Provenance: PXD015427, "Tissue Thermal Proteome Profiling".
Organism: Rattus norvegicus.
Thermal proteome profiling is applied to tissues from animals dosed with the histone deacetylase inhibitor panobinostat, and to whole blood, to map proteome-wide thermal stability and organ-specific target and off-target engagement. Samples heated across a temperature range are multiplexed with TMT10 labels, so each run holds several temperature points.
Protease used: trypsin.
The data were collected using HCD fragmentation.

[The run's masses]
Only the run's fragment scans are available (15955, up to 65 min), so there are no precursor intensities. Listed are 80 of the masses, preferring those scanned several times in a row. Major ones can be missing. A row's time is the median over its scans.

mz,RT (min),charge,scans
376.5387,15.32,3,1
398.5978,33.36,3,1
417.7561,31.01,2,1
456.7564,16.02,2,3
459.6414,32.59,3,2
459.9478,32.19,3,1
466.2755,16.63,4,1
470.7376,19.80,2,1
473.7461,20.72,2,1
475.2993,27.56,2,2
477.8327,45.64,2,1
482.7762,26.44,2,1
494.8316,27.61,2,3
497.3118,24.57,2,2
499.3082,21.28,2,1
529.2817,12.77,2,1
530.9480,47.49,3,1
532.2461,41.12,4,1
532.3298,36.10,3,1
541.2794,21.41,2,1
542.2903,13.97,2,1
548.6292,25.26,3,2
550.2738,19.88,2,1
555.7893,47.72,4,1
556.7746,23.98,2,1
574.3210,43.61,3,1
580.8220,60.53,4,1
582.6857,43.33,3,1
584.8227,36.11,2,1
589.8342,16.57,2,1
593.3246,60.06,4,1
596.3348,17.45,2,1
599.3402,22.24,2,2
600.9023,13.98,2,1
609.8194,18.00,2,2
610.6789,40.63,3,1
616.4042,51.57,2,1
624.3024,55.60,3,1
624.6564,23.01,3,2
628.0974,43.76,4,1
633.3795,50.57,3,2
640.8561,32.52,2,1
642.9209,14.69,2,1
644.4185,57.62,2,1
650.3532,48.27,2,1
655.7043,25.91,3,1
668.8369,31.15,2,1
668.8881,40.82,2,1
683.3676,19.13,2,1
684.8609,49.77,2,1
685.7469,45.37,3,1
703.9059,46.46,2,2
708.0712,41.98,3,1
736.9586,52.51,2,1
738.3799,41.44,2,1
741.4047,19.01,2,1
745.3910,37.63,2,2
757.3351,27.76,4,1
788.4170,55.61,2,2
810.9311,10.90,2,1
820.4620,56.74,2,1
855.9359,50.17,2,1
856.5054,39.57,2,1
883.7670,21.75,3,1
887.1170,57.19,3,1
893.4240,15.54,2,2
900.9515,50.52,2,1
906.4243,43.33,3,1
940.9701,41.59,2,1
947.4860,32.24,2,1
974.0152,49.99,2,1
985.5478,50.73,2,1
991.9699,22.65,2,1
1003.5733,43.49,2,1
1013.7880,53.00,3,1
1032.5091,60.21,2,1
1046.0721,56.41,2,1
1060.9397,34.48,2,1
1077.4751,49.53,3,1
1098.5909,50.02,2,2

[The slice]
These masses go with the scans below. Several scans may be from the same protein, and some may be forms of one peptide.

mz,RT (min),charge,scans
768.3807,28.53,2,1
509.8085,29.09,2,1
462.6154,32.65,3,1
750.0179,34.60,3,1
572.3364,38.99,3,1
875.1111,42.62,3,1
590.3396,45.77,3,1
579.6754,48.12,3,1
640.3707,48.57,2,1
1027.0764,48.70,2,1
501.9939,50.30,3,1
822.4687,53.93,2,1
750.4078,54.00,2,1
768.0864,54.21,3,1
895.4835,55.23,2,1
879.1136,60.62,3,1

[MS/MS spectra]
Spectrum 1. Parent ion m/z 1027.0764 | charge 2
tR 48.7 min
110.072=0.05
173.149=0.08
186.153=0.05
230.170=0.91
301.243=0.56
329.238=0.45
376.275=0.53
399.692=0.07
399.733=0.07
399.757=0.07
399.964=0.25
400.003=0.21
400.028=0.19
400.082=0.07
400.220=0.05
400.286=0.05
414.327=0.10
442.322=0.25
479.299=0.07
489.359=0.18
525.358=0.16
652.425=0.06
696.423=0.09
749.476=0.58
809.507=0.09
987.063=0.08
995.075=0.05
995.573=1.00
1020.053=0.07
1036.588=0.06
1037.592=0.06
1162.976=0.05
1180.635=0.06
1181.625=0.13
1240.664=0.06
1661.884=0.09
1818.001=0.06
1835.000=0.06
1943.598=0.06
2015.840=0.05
Peak assignments:
m/z 230.170: intact tag
m/z 301.243: a1
m/z 329.238: b1
m/z 376.275: y1
m/z 414.327: a2
m/z 442.322: b2
m/z 489.359: y2
m/z 525.358: b3-CH4SO
m/z 652.425: y3
m/z 696.423: b5-CH4SO
m/z 749.476: y4
m/z 809.507: b6-CH4SO
m/z 995.075: prec-CH4SO(2+)
m/z 1036.588: y7
m/z 1037.592: y7+i
m/z 1180.635: y9
Sequence: [+229.1629]-VLM[+15.9949]GNIGSGTEPYIK[+229.1629]
Conf.: 0.99

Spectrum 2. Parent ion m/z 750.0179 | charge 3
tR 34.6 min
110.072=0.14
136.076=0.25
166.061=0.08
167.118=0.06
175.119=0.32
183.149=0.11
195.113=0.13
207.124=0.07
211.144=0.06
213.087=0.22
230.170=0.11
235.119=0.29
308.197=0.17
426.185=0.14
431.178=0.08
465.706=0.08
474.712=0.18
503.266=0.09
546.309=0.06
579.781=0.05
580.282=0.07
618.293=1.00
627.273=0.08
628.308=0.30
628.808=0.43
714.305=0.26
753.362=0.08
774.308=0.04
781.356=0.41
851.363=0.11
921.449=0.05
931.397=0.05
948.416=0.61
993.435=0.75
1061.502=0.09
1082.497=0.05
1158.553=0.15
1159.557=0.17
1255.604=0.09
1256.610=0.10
Peak assignments:
m/z 110.072: immonium H
m/z 136.076: immonium Y
m/z 167.118: int. PP-CO
m/z 175.119: y1
m/z 183.149: int. PL-CO
m/z 195.113: int. PP
m/z 207.124: int. PH-CO
m/z 211.144: int. PL
m/z 213.087: int. PD
m/z 230.170: intact tag
m/z 235.119: int. PH
m/z 308.197: int. PPL
m/z 426.185: y7(2+)
m/z 465.706: y8-H2O(2+)
m/z 474.712: y8(2+)
m/z 503.266: b3
m/z 579.781: y10(2+)
m/z 580.282: y10(2+)+i
m/z 618.293: b4
m/z 627.273: y5
m/z 628.308: y11(2+)
m/z 628.808: y11(2+)+i
m/z 714.305: y6
m/z 753.362: a5
m/z 781.356: b5
m/z 851.363: y7
m/z 931.397: y8-NH3
m/z 948.416: y8
m/z 993.435: b7
m/z 1061.502: y9
m/z 1158.553: y10
m/z 1159.557: y10+i
m/z 1255.604: y11
m/z 1256.610: y11+i
Sequence: [+229.1629]-GSEDYPDPPLPHSYSSDR
Conf.: 0.99

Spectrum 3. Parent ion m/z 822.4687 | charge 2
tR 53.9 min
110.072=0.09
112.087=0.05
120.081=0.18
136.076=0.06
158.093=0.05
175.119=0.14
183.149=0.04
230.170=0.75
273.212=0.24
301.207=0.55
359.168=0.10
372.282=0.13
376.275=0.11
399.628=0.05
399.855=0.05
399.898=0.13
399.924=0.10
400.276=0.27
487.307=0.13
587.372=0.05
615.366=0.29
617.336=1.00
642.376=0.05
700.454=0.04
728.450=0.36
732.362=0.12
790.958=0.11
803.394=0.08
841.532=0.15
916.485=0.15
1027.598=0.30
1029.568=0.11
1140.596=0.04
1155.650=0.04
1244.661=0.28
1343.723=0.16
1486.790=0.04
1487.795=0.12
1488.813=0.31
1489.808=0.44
Peak assignments:
m/z 112.087: immonium R-NH3
m/z 158.093: y1-NH3
m/z 175.119: y1
m/z 230.170: intact tag
m/z 273.212: a1
m/z 301.207: b1
m/z 359.168: y4-NH3
m/z 372.282: a2
m/z 400.276: b2
m/z 487.307: b3
m/z 587.372: a4
m/z 615.366: b4
m/z 617.336: y7
m/z 700.454: a5
m/z 728.450: b5
m/z 732.362: y8
m/z 803.394: y9
m/z 841.532: b6
m/z 916.485: y10
m/z 1027.598: b8
m/z 1029.568: y11
m/z 1140.596: y12-NH3
m/z 1155.650: b10
m/z 1244.661: y13
m/z 1343.723: y14
Sequence: [+229.1629]-AVSQLIADAGIGGSR
Conf.: 0.99

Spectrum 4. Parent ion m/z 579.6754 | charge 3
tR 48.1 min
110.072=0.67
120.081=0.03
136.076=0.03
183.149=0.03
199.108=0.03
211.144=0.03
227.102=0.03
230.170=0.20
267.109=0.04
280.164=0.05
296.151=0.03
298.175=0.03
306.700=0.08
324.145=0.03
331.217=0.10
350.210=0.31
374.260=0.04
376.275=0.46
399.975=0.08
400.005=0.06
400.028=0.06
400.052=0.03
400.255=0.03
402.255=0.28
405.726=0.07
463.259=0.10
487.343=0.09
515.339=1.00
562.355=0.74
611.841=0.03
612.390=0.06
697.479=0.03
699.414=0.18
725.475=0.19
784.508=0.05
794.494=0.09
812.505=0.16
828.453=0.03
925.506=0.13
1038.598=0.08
Peak assignments:
m/z 110.072: immonium H
m/z 183.149: int. LP-CO
m/z 199.108: int. PE-CO
m/z 211.144: int. LP
m/z 227.102: int. PE
m/z 230.170: intact tag
m/z 267.109: int. EH
m/z 280.164: int. PLS-H2O
m/z 296.151: int. HW-CO
m/z 298.175: int. PLS
m/z 324.145: int. HW
m/z 331.217: b1
m/z 350.210: y3(2+)
m/z 374.260: a2
m/z 376.275: y1
m/z 402.255: b2
m/z 405.726: y4-H2O(2+)
m/z 463.259: y5(2+)
m/z 487.343: a3
m/z 515.339: b3
m/z 562.355: y2
m/z 611.841: y8(2+)
m/z 612.390: b4
m/z 697.479: a5
m/z 699.414: y3
m/z 725.475: b5
m/z 784.508: a6
m/z 794.494: b6-H2O
m/z 812.505: b6
m/z 828.453: y4
m/z 925.506: y5
m/z 1038.598: b8
Sequence: [+229.1629]-TALPLSPEHWK[+229.1629]
Conf.: 0.99

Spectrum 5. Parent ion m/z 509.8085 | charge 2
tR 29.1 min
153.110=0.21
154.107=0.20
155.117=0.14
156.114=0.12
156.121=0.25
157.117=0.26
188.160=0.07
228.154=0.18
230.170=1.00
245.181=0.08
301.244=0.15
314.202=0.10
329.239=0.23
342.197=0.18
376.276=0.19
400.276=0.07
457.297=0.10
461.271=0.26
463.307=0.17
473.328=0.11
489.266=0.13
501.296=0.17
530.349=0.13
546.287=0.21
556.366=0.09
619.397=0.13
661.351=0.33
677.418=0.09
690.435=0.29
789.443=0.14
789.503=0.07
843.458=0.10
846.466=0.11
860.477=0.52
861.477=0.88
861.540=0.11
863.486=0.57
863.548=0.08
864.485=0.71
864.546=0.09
Peak assignments: -
Sequence: no reliable match

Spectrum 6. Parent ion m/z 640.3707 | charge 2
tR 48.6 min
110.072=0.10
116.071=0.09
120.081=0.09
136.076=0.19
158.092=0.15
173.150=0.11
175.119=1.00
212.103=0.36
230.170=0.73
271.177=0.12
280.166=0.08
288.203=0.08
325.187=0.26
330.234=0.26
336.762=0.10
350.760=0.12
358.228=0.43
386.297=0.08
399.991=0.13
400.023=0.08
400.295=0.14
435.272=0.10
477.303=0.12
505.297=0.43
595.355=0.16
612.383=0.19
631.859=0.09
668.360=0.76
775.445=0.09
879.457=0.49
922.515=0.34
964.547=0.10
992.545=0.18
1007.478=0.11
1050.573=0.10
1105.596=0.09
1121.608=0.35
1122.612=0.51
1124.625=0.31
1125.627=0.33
Peak assignments:
m/z 120.081: immonium F
m/z 136.076: immonium Y
m/z 158.092: y1-NH3
m/z 175.119: y1
m/z 212.103: int. PN
m/z 230.170: intact tag
m/z 271.177: y2-NH3
m/z 288.203: y2
m/z 325.187: int. PNL
m/z 330.234: a1
m/z 358.228: b1
m/z 477.303: a2
m/z 505.297: b2
m/z 595.355: y5-NH3
m/z 612.383: y5
m/z 631.859: prec-NH3(2+)
m/z 668.360: b3
m/z 775.445: y6
m/z 879.457: b5
m/z 922.515: y7
m/z 964.547: a6
m/z 992.545: b6
Sequence: [+229.1629]-QFYPNLIR
Conf.: 0.99

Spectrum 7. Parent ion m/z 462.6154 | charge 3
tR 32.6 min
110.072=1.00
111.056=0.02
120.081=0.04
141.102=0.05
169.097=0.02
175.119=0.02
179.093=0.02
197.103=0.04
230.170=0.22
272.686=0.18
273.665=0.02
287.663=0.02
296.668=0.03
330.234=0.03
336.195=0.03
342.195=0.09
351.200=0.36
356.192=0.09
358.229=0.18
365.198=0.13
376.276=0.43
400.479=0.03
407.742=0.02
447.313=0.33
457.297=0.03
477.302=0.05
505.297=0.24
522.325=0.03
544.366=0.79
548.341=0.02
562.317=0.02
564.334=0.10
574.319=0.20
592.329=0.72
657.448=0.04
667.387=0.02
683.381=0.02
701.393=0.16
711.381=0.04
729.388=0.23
Peak assignments:
m/z 110.072: immonium H
m/z 120.081: immonium F
m/z 141.102: int. PA-CO
m/z 169.097: int. PA
m/z 230.170: intact tag
m/z 272.686: y3(2+)
m/z 330.234: a1
m/z 356.192: b4-H2O(2+)
m/z 358.229: b1
m/z 365.198: b4(2+)
m/z 376.276: y1
m/z 447.313: y2
m/z 477.302: a2
m/z 505.297: b2
m/z 544.366: y3
m/z 564.334: a3
m/z 574.319: b3-H2O
m/z 592.329: b3
m/z 657.448: y4
m/z 701.393: a4
m/z 711.381: b4-H2O
m/z 729.388: b4
Sequence: [+229.1629]-QFSHIPAK[+229.1629]
Conf.: 0.99

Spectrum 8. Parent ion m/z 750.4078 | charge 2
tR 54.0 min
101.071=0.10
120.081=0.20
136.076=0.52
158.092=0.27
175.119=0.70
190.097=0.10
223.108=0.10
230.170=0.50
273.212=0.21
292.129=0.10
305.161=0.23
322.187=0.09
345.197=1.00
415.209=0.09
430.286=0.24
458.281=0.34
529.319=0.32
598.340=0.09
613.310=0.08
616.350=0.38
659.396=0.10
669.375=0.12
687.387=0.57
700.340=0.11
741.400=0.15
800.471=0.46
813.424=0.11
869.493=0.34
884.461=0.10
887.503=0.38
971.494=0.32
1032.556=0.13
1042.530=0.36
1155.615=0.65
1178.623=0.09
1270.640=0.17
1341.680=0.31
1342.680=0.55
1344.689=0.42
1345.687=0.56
Peak assignments:
m/z 101.071: immonium Q
m/z 120.081: immonium F
m/z 136.076: immonium Y
m/z 158.092: y1-NH3
m/z 175.119: y1
m/z 230.170: intact tag
m/z 292.129: int. YQ
m/z 305.161: y2-NH3
m/z 322.187: y2
m/z 345.197: b1
m/z 430.286: a2
m/z 458.281: b2
m/z 529.319: b3
m/z 598.340: b4-H2O
m/z 613.310: y4
m/z 616.350: b4
m/z 659.396: a5
m/z 669.375: b5-H2O
m/z 687.387: b5
m/z 700.340: y5
m/z 741.400: prec-H2O(2+)
m/z 800.471: b6
m/z 813.424: y6
m/z 869.493: b7-H2O
m/z 884.461: y7
m/z 887.503: b7
m/z 971.494: y8
m/z 1032.556: b8-H2O
m/z 1042.530: y9
m/z 1155.615: y10
m/z 1178.623: b9
Sequence: [+229.1629]-DLASALSYQFR
Conf.: 0.99

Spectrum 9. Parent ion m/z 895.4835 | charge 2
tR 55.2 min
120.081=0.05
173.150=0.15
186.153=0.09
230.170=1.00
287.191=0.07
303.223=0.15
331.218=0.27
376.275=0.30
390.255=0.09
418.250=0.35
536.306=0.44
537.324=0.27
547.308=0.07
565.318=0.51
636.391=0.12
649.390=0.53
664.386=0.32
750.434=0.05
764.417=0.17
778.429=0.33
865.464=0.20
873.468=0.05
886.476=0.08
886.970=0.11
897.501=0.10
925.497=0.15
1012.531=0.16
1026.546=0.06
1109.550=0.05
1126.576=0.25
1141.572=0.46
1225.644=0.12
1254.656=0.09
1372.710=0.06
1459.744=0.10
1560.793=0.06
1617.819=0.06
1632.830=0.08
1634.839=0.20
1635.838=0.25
Peak assignments:
m/z 120.081: immonium F
m/z 230.170: intact tag
m/z 303.223: a1
m/z 331.218: b1
m/z 376.275: y1
m/z 390.255: a2
m/z 418.250: b2
m/z 536.306: y2
m/z 537.324: a3
m/z 547.308: b3-H2O
m/z 565.318: b3
m/z 636.391: a4
m/z 649.390: y3
m/z 664.386: b4
m/z 750.434: a5
m/z 764.417: y4
m/z 778.429: b5
m/z 865.464: y5
m/z 886.476: prec-H2O(2+)
m/z 886.970: prec-NH3(2+)
m/z 897.501: a6
m/z 925.497: b6
m/z 1012.531: y6
m/z 1026.546: b7
m/z 1109.550: y7-NH3
m/z 1126.576: y7
m/z 1141.572: b8
m/z 1225.644: y8
m/z 1254.656: b9
m/z 1372.710: y9
m/z 1459.744: y10
Sequence: [+229.1629]-TSFVNFTDIC[+57.0215]K[+229.1629]
Conf.: 0.99

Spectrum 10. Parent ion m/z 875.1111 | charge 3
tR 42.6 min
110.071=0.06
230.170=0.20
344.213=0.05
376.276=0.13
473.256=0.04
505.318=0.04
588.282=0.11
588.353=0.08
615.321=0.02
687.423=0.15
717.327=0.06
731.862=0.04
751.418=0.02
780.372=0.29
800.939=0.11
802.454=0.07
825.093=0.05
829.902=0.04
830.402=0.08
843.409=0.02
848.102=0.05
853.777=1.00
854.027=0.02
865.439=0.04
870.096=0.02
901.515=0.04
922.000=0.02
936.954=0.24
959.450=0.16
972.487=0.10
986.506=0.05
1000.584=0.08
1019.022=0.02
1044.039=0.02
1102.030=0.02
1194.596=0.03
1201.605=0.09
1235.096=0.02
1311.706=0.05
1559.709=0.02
Peak assignments:
m/z 230.170: intact tag
m/z 344.213: b1
m/z 376.276: y1
m/z 473.256: b2
m/z 505.318: y2
m/z 588.282: b3
m/z 588.353: y3-CH4SO
m/z 687.423: y4-CH4SO
m/z 717.327: b4
m/z 751.418: y4
m/z 780.372: b11(2+)
m/z 802.454: y5-CH4SO
m/z 829.902: b12(2+)
m/z 830.402: b5
m/z 853.777: prec-CH4SO(3+)
m/z 901.515: y6-CH4SO
m/z 936.954: b14(2+)
m/z 959.450: b6
m/z 1000.584: y7-CH4SO
Sequence: [+229.1629]-NEDELELRESDVVDVM[+15.9949]EK[+229.1629]
Conf.: 0.99

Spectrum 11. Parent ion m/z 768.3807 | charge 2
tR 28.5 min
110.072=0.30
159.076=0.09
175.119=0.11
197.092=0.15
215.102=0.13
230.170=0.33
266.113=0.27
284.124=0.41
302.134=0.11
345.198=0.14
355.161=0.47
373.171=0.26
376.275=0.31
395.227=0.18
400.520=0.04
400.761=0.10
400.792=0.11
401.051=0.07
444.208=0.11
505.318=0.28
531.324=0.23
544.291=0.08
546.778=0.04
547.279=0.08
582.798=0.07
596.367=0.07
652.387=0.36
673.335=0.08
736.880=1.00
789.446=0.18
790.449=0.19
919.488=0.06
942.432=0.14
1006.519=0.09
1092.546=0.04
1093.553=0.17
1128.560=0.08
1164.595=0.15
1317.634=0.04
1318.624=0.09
Peak assignments:
m/z 110.072: immonium H
m/z 159.076: int. SA
m/z 197.092: b2-H2O
m/z 215.102: b2
m/z 230.170: intact tag
m/z 284.124: b3-H2O
m/z 302.134: b3
m/z 355.161: b4-H2O
m/z 373.171: b4
m/z 376.275: y1
m/z 444.208: b5
m/z 505.318: y2
m/z 546.778: y7(2+)
m/z 652.387: y3
m/z 789.446: y4
m/z 1092.546: y7
Sequence: [+42.0106]-ATSAASSEHFEK[+229.1629]
Conf.: 0.99

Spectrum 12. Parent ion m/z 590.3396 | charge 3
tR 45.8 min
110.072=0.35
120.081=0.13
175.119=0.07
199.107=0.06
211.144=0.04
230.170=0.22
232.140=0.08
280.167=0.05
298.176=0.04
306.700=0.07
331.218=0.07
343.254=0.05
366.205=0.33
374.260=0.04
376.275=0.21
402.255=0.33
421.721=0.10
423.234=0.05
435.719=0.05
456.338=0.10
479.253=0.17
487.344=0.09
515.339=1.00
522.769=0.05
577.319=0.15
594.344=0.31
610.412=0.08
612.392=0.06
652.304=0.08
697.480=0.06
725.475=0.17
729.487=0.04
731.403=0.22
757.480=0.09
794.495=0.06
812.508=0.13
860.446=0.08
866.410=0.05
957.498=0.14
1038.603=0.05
Relative to scan 4, this peptide measures about 31.99 Da heavier. The peaks in common include that scan's b1, b2, b3, b4, b5, b6, b8 and y1. Moved by the same mass, divided by the ion's charge: scan 4's y2 to 594.344, y3 to 731.403, y3(2+) to 366.205, y4 to 860.446, y5 to 957.498.
Peak assignments:
m/z 110.072: immonium H
m/z 211.144: int. LP
m/z 230.170: intact tag
m/z 280.167: int. PLS-H2O
m/z 298.176: int. PLS
m/z 331.218: b1
m/z 366.205: y3(2+)
m/z 374.260: a2
m/z 376.275: y1
m/z 402.255: b2
m/z 421.721: y4-H2O(2+)
m/z 479.253: y5(2+)
m/z 487.344: a3
m/z 515.339: b3
m/z 522.769: y6(2+)
m/z 577.319: y2-NH3
m/z 594.344: y2
m/z 612.392: b4
m/z 697.480: a5
m/z 725.475: b5
m/z 731.403: y3
m/z 794.495: b6-H2O
m/z 812.508: b6
m/z 860.446: y4
m/z 957.498: y5
m/z 1038.603: b8
Sequence: [+229.1629]-TALPLSPEHW[+31.9898]K[+229.1629]
Conf.: 0.90

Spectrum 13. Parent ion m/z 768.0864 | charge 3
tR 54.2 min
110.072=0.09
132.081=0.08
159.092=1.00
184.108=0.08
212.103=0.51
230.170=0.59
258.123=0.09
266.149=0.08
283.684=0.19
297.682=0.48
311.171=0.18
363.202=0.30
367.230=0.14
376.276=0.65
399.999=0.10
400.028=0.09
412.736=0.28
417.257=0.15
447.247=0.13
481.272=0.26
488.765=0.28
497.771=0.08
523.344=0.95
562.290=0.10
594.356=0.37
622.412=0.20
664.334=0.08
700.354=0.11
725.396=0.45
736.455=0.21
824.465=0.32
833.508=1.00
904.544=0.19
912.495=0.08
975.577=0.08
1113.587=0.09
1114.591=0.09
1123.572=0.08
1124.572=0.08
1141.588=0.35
Peak assignments:
m/z 110.072: immonium H
m/z 159.092: immonium W
m/z 184.108: int. PN-CO
m/z 212.103: int. PN
m/z 230.170: intact tag
m/z 258.123: int. WA
m/z 297.682: b3(2+)
m/z 311.171: int. PNV
m/z 363.202: b4(2+)
m/z 367.230: b1
m/z 376.276: y1
m/z 412.736: b5(2+)
m/z 417.257: y5(2+)
m/z 447.247: b6-H2O(2+)
m/z 481.272: b2
m/z 497.771: b7-H2O(2+)
m/z 523.344: y2
m/z 562.290: b8-H2O(2+)
m/z 594.356: b3
m/z 622.412: y3
m/z 664.334: b9(2+)
m/z 725.396: b4
m/z 736.455: y4
m/z 824.465: b5
m/z 833.508: y5
m/z 904.544: y6
m/z 975.577: y7
m/z 1113.587: a8
m/z 1114.591: a8+i
m/z 1123.572: b8-H2O
m/z 1124.572: b8-H2O+i
m/z 1141.588: b8
Sequence: [+229.1629]-HNIMVSTEWAAPNVFK[+229.1629]
Conf.: 0.99

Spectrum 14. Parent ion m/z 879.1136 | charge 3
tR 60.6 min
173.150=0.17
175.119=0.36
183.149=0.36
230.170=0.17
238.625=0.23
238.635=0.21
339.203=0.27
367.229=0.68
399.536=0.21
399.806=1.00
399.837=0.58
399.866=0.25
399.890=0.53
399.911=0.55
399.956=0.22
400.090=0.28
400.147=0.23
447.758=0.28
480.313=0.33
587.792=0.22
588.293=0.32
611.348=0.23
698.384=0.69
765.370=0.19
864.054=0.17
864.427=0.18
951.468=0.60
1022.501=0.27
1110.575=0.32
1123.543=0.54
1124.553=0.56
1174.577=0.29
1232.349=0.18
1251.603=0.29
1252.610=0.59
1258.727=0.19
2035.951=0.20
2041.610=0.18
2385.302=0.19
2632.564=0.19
Peak assignments:
m/z 175.119: y1
m/z 230.170: intact tag
m/z 339.203: int. PLQ
m/z 367.229: b1
m/z 447.758: b6-H2O(2+)
m/z 480.313: b2
m/z 587.792: b8(2+)
m/z 588.293: b8(2+)+i
m/z 611.348: b3
m/z 698.384: b4
m/z 765.370: y5
m/z 864.427: y6
m/z 951.468: y7
m/z 1022.501: y8
m/z 1110.575: b8-CH4SO
m/z 1123.543: y9
m/z 1124.553: y9+i
m/z 1174.577: b8
m/z 1251.603: y10
Sequence: [+229.1629]-HLMSLTM[+15.9949]DPLQTASVQWFER
Conf.: 0.99

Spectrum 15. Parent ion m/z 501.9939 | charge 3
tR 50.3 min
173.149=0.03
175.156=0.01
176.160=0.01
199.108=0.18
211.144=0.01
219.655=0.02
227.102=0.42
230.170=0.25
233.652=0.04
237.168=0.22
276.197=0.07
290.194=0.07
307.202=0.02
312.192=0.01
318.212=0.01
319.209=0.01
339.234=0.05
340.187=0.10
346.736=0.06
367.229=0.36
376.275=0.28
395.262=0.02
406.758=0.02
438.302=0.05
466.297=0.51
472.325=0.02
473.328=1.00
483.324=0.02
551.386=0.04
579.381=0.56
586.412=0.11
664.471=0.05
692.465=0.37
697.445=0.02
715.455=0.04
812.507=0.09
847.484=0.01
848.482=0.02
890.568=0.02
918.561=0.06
Peak assignments:
m/z 199.108: int. PE-CO
m/z 211.144: int. LP
m/z 227.102: int. PE
m/z 230.170: intact tag
m/z 233.652: b2(2+)
m/z 237.168: y2(2+)
m/z 290.194: b3(2+)
m/z 339.234: a1
m/z 340.187: int. LPE
m/z 346.736: b4(2+)
m/z 367.229: b1
m/z 376.275: y1
m/z 395.262: b5(2+)
m/z 406.758: y5(2+)
m/z 438.302: a2
m/z 466.297: b2
m/z 473.328: y2
m/z 551.386: a3
m/z 579.381: b3
m/z 586.412: y3
m/z 664.471: a4
m/z 692.465: b4
m/z 697.445: y4-H2O
m/z 715.455: y4
m/z 812.507: y5
m/z 890.568: a6
m/z 918.561: b6
Sequence: [+229.1629]-HVLLPELPK[+229.1629]
Conf.: 0.99

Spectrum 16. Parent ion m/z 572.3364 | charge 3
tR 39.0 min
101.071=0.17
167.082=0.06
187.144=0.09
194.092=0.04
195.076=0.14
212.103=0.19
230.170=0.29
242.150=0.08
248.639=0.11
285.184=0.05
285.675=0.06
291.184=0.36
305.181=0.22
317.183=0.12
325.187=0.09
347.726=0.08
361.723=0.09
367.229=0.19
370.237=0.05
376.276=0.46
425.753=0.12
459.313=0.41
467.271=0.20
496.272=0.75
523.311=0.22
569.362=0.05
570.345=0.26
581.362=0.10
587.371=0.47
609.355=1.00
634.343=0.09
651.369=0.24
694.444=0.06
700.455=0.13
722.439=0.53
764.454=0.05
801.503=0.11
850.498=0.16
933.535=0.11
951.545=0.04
Peak assignments:
m/z 101.071: immonium Q
m/z 230.170: intact tag
m/z 242.150: int. IQ
m/z 248.639: b2(2+)
m/z 305.181: b3(2+)
m/z 361.723: b4(2+)
m/z 367.229: b1
m/z 376.276: y1
m/z 425.753: b5(2+)
m/z 459.313: y2-CH4SO
m/z 467.271: b6-H2O(2+)
m/z 496.272: b2
m/z 523.311: y2
m/z 581.362: a3
m/z 587.371: y3-CH4SO
m/z 609.355: b3
m/z 634.343: y3-NH3
m/z 651.369: y3
m/z 694.444: a4
m/z 700.455: y4-CH4SO
m/z 722.439: b4
m/z 764.454: y4
m/z 801.503: y5-CH4SO
m/z 850.498: b5
m/z 933.535: b6-H2O
m/z 951.545: b6
Sequence: [+229.1629]-HEIIQTLQM[+15.9949]K[+229.1629]
Conf.: 0.99

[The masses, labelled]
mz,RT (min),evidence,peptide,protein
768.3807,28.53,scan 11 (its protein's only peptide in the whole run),[+42.0106]-ATSAASSEHFEK[+229.1629],Vti1b (rests on one peptide)
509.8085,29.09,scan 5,unknown,-
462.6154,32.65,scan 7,[+229.1629]-QFSHIPAK[+229.1629],Camsap2
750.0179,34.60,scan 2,[+229.1629]-GSEDYPDPPLPHSYSSDR,Sorbs2
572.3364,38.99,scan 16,[+229.1629]-HEIIQTLQM[+15.9949]K[+229.1629],Selenbp1
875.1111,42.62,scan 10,[+229.1629]-NEDELELRESDVVDVM[+15.9949]EK[+229.1629],Sorbs2
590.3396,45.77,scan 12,[+229.1629]-TALPLSPEHW[+31.9898]K[+229.1629],Champ1
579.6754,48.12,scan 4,[+229.1629]-TALPLSPEHWK[+229.1629],Champ1
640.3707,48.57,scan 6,[+229.1629]-QFYPNLIR,Selenbp1
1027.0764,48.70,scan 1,[+229.1629]-VLM[+15.9949]GNIGSGTEPYIK[+229.1629],Dock10
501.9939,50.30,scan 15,[+229.1629]-HVLLPELPK[+229.1629],Champ1
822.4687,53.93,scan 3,[+229.1629]-AVSQLIADAGIGGSR,Dock10
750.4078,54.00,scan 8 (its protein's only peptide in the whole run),[+229.1629]-DLASALSYQFR,Npl (rests on one peptide)
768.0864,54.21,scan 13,[+229.1629]-HNIMVSTEWAAPNVFK[+229.1629],Selenbp1
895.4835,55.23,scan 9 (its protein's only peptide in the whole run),[+229.1629]-TSFVNFTDIC[+57.0215]K[+229.1629],Eif2s2 (rests on one peptide)
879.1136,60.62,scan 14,[+229.1629]-HLMSLTM[+15.9949]DPLQTASVQWFER,Adsl

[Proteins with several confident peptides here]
- Scans 1 and 3: 2 peptides of Dedicator of cytokinesis 10 (Dock10, A0ABK0KZN9). These scans cover residues 527-541 and 1626-1640 of its 2209 residues.
- Scans 2 and 10: 2 peptides of Sorbin and SH3 domain-containing protein 2 (Sorbs2, O35413). These scans cover residues 1099-1116 and 1152-1169 of its 1196 residues.
- Scans 4, 12 and 15: 2 peptides of Chromosome alignment-maintaining phosphoprotein 1 (Champ1, A6IWF8). These scans cover residues 389-399 and 547-555 of its 801 residues.
- Scans 6, 13 and 16: 3 peptides of Methanethiol oxidase (Selenbp1, Q8VIF7). These scans cover residues 196-211, 236-245 and 412-419 of its 472 residues.